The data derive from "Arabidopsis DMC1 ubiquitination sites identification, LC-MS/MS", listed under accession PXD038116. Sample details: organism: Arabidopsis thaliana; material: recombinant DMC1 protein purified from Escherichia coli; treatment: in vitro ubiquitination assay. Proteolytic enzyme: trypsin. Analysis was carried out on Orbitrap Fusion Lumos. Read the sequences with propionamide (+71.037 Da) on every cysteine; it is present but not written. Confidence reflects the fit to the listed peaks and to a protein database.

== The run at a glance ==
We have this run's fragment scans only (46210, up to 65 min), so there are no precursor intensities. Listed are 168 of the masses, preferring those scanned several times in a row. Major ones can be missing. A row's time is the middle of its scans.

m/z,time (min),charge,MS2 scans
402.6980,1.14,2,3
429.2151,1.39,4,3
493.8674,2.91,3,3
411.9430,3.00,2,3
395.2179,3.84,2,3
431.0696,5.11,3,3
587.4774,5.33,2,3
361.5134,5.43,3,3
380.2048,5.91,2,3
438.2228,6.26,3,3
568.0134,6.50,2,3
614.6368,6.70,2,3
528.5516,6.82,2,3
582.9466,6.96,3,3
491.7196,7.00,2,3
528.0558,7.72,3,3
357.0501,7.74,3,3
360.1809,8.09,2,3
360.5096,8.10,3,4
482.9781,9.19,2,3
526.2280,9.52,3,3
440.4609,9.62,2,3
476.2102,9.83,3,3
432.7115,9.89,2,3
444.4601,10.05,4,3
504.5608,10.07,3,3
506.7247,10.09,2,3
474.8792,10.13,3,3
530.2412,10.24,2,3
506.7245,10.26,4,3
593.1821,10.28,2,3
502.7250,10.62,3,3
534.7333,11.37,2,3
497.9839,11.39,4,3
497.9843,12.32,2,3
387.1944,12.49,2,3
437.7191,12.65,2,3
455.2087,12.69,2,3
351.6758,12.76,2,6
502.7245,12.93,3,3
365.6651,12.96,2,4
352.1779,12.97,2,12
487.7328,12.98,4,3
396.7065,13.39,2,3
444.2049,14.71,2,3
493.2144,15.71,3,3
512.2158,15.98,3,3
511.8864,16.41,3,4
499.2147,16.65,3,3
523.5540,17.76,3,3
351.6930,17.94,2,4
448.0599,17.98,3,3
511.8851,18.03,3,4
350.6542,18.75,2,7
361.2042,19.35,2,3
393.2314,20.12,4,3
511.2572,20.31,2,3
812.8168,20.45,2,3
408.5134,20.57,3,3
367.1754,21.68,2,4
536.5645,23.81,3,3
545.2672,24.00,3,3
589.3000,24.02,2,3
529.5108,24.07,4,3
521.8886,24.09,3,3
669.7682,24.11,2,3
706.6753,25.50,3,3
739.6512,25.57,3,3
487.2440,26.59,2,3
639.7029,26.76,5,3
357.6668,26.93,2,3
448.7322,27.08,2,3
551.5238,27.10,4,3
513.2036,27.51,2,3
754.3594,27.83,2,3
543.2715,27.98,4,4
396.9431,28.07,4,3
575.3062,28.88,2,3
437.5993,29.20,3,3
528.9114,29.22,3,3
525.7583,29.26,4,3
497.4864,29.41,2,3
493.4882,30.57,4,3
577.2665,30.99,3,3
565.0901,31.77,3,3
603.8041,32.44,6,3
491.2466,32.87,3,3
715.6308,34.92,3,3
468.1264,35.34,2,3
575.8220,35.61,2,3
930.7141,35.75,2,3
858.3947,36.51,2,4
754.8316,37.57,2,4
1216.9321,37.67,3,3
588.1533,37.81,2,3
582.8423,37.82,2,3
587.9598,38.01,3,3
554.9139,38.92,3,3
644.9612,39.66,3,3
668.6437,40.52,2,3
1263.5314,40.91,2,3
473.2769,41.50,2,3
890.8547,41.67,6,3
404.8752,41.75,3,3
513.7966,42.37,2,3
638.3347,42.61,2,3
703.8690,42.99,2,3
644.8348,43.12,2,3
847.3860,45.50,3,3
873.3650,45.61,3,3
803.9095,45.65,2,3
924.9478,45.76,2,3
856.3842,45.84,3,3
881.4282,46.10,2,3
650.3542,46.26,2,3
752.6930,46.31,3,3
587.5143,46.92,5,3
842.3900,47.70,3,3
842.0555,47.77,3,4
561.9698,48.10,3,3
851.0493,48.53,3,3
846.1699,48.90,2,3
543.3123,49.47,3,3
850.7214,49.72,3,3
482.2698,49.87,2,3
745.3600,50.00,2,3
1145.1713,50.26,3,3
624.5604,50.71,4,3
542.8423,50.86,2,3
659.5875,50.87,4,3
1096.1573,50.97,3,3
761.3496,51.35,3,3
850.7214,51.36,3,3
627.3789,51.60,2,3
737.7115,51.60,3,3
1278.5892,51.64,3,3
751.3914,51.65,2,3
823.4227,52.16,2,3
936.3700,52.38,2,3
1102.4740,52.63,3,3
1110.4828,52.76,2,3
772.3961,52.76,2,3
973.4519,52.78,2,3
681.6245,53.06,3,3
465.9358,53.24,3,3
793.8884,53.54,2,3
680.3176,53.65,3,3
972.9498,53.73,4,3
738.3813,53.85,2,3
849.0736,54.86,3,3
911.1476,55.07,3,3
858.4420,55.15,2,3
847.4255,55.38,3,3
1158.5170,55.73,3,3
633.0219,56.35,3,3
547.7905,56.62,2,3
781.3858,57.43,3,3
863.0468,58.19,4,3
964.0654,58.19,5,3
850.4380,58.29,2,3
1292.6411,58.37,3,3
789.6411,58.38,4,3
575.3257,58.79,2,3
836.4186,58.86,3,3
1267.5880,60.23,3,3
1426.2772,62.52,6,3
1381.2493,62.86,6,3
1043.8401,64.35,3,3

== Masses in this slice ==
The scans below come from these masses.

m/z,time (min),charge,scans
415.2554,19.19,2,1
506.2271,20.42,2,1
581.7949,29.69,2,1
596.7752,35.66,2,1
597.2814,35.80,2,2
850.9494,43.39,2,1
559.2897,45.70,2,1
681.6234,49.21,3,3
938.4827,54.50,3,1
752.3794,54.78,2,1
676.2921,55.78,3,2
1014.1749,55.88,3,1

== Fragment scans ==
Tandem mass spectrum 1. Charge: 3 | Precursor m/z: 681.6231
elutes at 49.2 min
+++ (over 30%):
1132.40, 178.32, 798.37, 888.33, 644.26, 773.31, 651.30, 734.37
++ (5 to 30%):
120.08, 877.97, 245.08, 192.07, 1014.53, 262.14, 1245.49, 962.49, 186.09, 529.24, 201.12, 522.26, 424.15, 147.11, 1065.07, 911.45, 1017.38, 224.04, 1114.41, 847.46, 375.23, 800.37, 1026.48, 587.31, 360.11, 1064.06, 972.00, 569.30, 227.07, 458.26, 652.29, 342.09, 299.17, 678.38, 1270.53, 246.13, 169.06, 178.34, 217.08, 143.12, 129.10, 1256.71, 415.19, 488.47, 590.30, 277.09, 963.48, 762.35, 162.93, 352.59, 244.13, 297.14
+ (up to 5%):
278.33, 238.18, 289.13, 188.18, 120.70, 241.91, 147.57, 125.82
Peptide call: REENDEDEDLFEM(ox)IDK
Confidence: secure, 99%
Peak labels: b9 1132.40 | y6 798.37 | b7 888.33 | b5 644.26 | b6 773.31 | y5 651.30 | y6-CH4SO 734.37 | imm(F) 120.08 | int. DE 245.08 | y2 262.14 | b10 1245.49 | b4 529.24 | y4 522.26 | int. FEM(ox) 424.15 | y1 147.11 | y7 911.45 | b8 1017.38 | y7-CH4SO 847.46 | y3 375.23 | y8 1026.48 | y5-CH4SO 587.31 | int. DE-H2O 227.07 | y4-CH4SO 458.26 | int. DE-CO 217.08 | y1-H2O 129.10 | b3 415.19 | int. EM(ox) 277.09 | y2-H2O 244.13

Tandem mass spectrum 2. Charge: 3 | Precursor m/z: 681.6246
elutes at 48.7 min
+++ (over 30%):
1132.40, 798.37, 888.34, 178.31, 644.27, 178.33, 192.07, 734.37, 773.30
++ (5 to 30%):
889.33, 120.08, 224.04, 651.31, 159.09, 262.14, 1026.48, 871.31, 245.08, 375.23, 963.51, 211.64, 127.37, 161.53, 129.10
Same precursor as scan 1. Recurring here: that scan's b6, b7, b9, y2, y3, y5, y6 and y8.
Peptide call: REENDEDEDLFEM(ox)IDK
Confidence: secure, 99%
Peak labels: b9 1132.40 | y6 798.37 | b7 888.34 | b5 644.27 | y6-CH4SO 734.37 | b6 773.30 | imm(F) 120.08 | y5 651.31 | y2 262.14 | y8 1026.48 | b7-NH3 871.31 | int. DE 245.08 | y3 375.23 | y1-H2O 129.10

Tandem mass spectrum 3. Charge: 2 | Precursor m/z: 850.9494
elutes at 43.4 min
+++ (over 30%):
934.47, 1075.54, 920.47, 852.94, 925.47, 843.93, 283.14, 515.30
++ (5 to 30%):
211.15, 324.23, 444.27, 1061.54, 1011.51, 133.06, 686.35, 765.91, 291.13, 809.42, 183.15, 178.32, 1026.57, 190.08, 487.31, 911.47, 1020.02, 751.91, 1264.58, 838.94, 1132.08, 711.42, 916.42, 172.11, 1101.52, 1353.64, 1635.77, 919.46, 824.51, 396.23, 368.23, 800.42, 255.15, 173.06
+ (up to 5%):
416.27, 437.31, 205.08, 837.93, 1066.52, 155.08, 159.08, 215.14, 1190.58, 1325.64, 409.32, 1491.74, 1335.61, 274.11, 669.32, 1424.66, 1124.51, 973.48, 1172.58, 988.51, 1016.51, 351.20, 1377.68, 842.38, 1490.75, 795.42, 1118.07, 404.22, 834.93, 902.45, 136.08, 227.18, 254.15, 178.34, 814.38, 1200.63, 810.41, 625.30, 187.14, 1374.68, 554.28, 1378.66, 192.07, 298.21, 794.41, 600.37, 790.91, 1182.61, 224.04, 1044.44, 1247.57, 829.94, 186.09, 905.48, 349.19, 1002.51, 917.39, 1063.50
Peptide call: PLLIYGKPEAQQASGE
Confidence: outside chance, 35%
Other candidates: something else [favoured, 65%]
Peak labels: b2 211.15 | b3 324.23 | a2 183.15 | y12 1264.58 | y9 916.42 | y11 1101.52 | b4 437.31 | y2 205.08 | a4 409.32 | y14 13C 1491.74 | y3-H2O 274.11 | y13 1377.68 | y14 1490.75 | imm(Y) 136.08 | b5 600.37 | y12-NH3 1247.57

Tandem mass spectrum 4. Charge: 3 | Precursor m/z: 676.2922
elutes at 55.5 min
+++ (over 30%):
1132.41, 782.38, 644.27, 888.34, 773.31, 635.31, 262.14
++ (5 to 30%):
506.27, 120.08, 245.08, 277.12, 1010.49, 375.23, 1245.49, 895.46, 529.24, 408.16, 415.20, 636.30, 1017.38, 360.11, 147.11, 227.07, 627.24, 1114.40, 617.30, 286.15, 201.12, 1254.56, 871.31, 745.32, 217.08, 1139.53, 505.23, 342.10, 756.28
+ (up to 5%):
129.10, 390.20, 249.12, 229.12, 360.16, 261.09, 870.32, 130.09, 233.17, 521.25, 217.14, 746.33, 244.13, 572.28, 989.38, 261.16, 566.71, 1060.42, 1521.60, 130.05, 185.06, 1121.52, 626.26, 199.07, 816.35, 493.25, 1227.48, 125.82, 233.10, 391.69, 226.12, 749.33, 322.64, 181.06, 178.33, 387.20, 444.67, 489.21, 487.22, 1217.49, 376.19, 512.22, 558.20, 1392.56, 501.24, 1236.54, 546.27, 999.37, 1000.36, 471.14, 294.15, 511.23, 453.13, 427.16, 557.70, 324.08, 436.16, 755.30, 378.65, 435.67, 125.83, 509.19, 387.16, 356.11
Compared with scan 1, this peptide measures about 15.99 Da lighter. Recurring here: that scan's b6, b7, b8, b9, b10, y1, y2 and y3. Shifted by that mass: that scan's y4 to 506.27, y5 to 635.31, y6 to 782.38, y7 to 895.46, y8 to 1010.49.
Peptide call: REENDEDEDLFEMIDK
Confidence: secure, 99%
Peak labels: b9 1132.41 | y6 782.38 | b5 644.27 | b7 888.34 | b6 773.31 | y5 635.31 | y2 262.14 | y4 506.27 | imm(F) 120.08 | int. DE 245.08 | int. FE 277.12 | y8 1010.49 | y3 375.23 | b10 1245.49 | y7 895.46 | b4 529.24 | int. FEM 408.16 | b3 415.20 | b8 1017.38 | int. DED 360.11 | y1 147.11 | int. DE-H2O 227.07 | b5-NH3 627.24 | b9-H2O 1114.40 | y5-H2O 617.30 | b2 286.15 | int. DL-CO 201.12 | y10 1254.56 | b7-NH3 871.31 | a6 745.32 | int. DE-CO 217.08 | y9 1139.53 | int. EDLF 505.23 | int. DED-H2O 342.10 | b6-NH3 756.28 | y1-H2O 129.10 | int. LFE 390.20 | int. FE-CO 249.12 | int. DL 229.12 | int. MID 360.16 | int. EM 261.09 | b7-H2O 870.32 | y1-NH3 130.09 | int. LF-CO 233.17 | int. LFEM 521.25 | y2-H2O 244.13 | a8 989.38 | int. LF 261.16 | b9++ 566.71 | b12 1521.60 | y9-H2O 1121.52 | b5-H2O 626.26 | b10-H2O 1227.48 | int. EM-CO 233.10 | y6++ 391.69 | b5++ 322.64 | a3 387.20 | b7++ 444.67 | int. EMID 489.21 | a10 1217.49 | int. DLF 376.19 | b4-NH3 512.22 | b9-NH3++ 558.20 | b11 1392.56 | a4 501.24 | y10-H2O 1236.54 | b8-H2O 999.37 | b8-NH3 1000.36 | b4-H2O 511.23 | b9-H2O++ 557.70 | b7-NH3++ 436.16 | b6-H2O 755.30 | b6-NH3++ 378.65 | b7-H2O++ 435.67 | b8++ 509.19 | b6++ 387.16

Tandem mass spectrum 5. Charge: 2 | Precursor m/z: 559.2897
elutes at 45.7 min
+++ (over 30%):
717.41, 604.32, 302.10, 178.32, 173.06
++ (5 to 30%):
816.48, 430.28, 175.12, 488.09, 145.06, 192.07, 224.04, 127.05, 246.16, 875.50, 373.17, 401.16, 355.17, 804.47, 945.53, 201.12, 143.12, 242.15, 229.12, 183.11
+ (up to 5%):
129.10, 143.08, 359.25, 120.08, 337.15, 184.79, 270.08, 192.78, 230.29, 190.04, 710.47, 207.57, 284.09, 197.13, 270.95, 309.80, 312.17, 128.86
Peptide call: GDEVLCALAR
Confidence: secure, 99%
Peak labels: y6 717.41 | y5 604.32 | b3 302.10 | b2 173.06 | y7 816.48 | y4 430.28 | y1 175.12 | a2 145.06 | y2 246.16 | a4 373.17 | b4 401.16 | y8 945.53 | int. EV-CO 201.12 | int. EV 229.12 | b3-H2O 284.09

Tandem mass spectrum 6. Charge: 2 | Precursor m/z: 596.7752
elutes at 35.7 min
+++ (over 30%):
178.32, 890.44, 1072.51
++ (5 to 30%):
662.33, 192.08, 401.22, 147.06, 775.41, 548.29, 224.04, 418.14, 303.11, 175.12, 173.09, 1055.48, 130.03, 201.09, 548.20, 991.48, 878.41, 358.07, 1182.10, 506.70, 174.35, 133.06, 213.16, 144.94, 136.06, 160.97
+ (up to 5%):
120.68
Peptide call: CQDINFPER
Confidence: secure, 99%
Peak labels: y7 890.44 | y5 662.33 | y3 401.22 | a1 147.06 | y6 775.41 | y4 548.29 | b3 418.14 | b2 303.11 | y1 175.12

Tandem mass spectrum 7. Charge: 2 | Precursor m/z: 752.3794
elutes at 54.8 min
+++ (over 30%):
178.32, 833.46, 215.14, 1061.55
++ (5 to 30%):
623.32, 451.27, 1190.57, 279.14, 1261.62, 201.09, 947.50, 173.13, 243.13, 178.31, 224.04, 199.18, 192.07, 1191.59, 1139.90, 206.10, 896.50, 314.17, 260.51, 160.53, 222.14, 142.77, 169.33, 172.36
Peptide call: ELAENNPLGDYLR
Confidence: secure, 99%
Peak labels: y7 833.46 | a2 215.14 | y9 1061.55 | y5 623.32 | y3 451.27 | y10 1190.57 | y11 1261.62 | int. AE 201.09 | y8 947.50 | b2 243.13 | b3 314.17

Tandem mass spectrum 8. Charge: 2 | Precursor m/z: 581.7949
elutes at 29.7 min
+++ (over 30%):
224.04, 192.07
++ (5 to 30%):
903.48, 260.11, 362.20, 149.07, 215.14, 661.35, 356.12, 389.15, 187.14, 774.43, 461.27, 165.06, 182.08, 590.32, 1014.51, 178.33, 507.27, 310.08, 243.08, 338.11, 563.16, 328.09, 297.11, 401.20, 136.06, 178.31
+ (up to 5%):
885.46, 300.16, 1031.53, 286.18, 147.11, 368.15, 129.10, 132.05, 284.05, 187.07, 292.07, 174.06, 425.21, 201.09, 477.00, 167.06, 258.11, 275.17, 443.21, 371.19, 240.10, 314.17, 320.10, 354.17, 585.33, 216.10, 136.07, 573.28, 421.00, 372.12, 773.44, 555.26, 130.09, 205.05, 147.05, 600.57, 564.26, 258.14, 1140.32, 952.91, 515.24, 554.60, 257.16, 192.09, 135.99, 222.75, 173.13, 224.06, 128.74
Peptide call: MQELAQ(deam)VSQK
Confidence: secure, 99%
Peak labels: y8 903.48 | b2 260.11 | y3 362.20 | y6 661.35 | b3 389.15 | y7 774.43 | y4 461.27 | y5 590.32 | y9-NH3 1014.51 | y9-H2O++ 507.27 | b2-NH3 243.08 | y8-H2O 885.46 | int. AQ(deam)V 300.16 | y9 1031.53 | y1 147.11 | y1-H2O 129.10 | y2 275.17 | int. ELAQ(deam) 443.21 | int. QEL 371.19 | int. ELA 314.17 | b3-NH3 372.12 | b5-H2O 555.26 | y1-NH3 130.09 | y2-NH3 258.14 | y2-H2O 257.16

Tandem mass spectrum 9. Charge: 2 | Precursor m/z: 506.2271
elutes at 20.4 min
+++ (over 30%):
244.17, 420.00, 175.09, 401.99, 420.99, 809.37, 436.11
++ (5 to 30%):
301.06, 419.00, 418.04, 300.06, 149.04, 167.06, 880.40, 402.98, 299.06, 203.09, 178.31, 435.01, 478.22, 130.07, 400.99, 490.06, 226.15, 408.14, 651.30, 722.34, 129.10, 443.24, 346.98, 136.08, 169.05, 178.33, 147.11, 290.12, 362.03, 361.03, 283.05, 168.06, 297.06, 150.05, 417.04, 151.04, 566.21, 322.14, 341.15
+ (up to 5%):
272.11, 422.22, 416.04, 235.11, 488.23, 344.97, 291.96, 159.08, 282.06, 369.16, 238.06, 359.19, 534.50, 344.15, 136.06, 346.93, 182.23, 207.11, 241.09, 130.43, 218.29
Peptide call: MASAYEDPK
Confidence: secure, 99%
Peak labels: y2 244.17 | a2 175.09 | y7 809.37 | y8 880.40 | b2 203.09 | y2-H2O 226.15 | int. YED 408.14 | y5 651.30 | y6 722.34 | y1-H2O 129.10 | imm(Y) 136.08 | y1 147.11 | b3 290.12 | int. SAY 322.14 | b3-H2O 272.11 | y4 488.23 | y3 359.19

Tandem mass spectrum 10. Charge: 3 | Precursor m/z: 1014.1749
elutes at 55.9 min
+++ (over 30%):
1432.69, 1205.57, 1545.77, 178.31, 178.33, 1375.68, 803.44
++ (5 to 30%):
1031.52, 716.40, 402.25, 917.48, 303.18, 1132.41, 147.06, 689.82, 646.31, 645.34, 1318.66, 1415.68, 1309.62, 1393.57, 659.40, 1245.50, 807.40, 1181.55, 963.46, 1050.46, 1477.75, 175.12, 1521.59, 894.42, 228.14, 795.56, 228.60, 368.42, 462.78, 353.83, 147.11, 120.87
Peptide call: EPHSVIGSSCIGASVIGGICNNSGGSLVQR
Confidence: secure, 99%
Peak labels: y14 1432.69 | y11 1205.57 | y15 1545.77 | y13 1375.68 | y8 803.44 | y10 1031.52 | y7 716.40 | y3 402.25 | y9 917.48 | y2 303.18 | b14-H2O++ 689.82 | b13-H2O++ 646.31 | b6-H2O 645.34 | y12 1318.66 | y14-NH3 1415.68 | b13 1309.62 | y6 659.40 | b8 807.40 | b11 1181.55 | b10-H2O 1050.46 | y1 175.12 | b9 894.42 | int. VQ 228.14

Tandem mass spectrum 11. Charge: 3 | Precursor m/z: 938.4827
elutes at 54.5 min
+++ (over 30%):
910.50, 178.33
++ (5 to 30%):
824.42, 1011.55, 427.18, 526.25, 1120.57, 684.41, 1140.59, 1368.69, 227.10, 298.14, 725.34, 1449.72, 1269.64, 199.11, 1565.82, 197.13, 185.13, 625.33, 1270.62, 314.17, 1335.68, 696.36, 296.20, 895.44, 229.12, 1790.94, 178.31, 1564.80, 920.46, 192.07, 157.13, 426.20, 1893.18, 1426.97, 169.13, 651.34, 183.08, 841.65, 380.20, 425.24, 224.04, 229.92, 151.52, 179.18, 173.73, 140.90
Peptide call: AQPEAEVVAQPEPVVEETPEPVAIER
Confidence: secure, 99%
Peak labels: y8 910.50 | b8 824.42 | y9 1011.55 | int. PEAE 427.18 | int. PEAEV 526.25 | b11 1120.57 | y6 684.41 | y10 1140.59 | y12 1368.69 | int. PE 227.10 | int. PEA 298.14 | b7 725.34 | y11 1269.64 | int. TP 199.11 | int. PV 197.13 | int. AI 185.13 | int. AIE 314.17 | int. PVV 296.20 | b9 895.44 | int. EV 229.12 | y16 1790.94 | y14 1564.80 | int. AI-CO 157.13 | b4 426.20 | int. PV-CO 169.13 | int. PEPVVE 651.34 | b2-NH3 183.08 | int. EPVV 425.24

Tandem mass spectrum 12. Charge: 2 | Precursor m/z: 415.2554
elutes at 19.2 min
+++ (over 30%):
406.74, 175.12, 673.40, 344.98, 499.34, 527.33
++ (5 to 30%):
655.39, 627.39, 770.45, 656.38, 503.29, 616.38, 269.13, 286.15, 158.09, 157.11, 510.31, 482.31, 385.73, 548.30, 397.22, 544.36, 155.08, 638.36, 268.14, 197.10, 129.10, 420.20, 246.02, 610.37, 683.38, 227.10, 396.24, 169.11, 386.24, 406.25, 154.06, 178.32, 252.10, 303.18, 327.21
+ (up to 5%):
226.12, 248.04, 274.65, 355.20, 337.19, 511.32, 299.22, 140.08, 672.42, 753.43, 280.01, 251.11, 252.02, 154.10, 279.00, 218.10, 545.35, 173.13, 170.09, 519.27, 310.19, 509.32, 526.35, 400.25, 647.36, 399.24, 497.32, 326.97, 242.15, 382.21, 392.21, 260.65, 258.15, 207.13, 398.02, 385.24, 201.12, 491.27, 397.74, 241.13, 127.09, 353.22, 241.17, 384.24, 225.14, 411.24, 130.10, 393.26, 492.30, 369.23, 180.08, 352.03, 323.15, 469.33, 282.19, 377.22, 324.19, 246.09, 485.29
Peptide call: RGLSIQR
Confidence: secure, 99%
Peak labels: prec-NH3++ 406.74 | y1 175.12 | y6 673.40 | a5 499.34 | b5 527.33 | b6 655.39 | a6 627.39 | y4 503.29 | y5 616.38 | y2-NH3 286.15 | y1-NH3 158.09 | y1-H2O 157.11 | b5-NH3 510.31 | b4-NH3 397.22 | b6-NH3 638.36 | b2-NH3 197.10 | b4-H2O 396.24 | prec-H2O++ 406.25 | y2 303.18 | b3 327.21 | a3 299.22 | int. LS-CO 173.13 | b3-NH3 310.19 | b5-H2O 509.32 | y3-NH3 399.24 | int. IQ 242.15 | int. GLS 258.15 | int. LS 201.12 | y4-H2O 485.29

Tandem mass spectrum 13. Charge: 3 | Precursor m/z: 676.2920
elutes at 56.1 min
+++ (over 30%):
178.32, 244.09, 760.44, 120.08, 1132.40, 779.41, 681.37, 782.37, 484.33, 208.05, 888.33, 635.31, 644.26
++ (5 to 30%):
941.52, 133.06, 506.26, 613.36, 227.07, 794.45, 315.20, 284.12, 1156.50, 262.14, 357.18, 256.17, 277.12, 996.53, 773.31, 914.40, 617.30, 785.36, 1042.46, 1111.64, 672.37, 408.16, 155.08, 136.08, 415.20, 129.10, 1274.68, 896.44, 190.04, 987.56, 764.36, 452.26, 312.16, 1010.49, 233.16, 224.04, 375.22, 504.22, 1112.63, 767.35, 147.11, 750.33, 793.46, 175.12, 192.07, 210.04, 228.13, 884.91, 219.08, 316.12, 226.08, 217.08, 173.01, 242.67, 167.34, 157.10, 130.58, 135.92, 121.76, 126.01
The same precursor as scan 4. The peaks in common include that scan's b9, y1, y2, y3, y4, y5, y6 and y8.
Peptide call: REENDEDEDLFEMIDK
Confidence: secure, 99%
Peak labels: imm(F) 120.08 | b9 1132.40 | y6 782.37 | b7 888.33 | y5 635.31 | b5 644.26 | y4 506.26 | y2 262.14 | b6 773.31 | y5-H2O 617.30 | int. FEM 408.16 | b3 415.20 | y1-H2O 129.10 | y6-H2O 764.36 | y8 1010.49 | y3 375.22 | y1 147.11

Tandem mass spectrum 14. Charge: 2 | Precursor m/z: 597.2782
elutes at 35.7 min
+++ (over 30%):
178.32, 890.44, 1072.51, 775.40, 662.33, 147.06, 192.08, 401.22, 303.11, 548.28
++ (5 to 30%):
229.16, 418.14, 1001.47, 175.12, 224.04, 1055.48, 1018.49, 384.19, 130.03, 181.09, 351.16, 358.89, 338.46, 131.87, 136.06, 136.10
Peptide call: CQDINFPER picked at isotope +1
Confidence: secure, 99%
Peak labels: y7 890.44 | y6 775.40 | y5 662.33 | a1 147.06 | y3 401.22 | b2 303.11 | y4 548.28 | b3 418.14 | y8-NH3 1001.47 | y1 175.12 | y8 1018.49 | y3-NH3 384.19

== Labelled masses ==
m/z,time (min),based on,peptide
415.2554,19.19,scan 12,RGLSIQR
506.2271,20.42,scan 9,MASAYEDPK
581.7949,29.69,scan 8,MQELAQ(deam)VSQK
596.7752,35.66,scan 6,CQDINFPER
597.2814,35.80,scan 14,CQDINFPER picked at isotope +1
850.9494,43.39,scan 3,PLLIYGKPEAQQASGE (only a guess)
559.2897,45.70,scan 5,GDEVLCALAR
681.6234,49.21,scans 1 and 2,REENDEDEDLFEM(ox)IDK
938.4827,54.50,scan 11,AQPEAEVVAQPEPVVEETPEPVAIER
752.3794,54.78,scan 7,ELAENNPLGDYLR
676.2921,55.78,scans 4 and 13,REENDEDEDLFEMIDK
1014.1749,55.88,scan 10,EPHSVIGSSCIGASVIGGICNNSGGSLVQR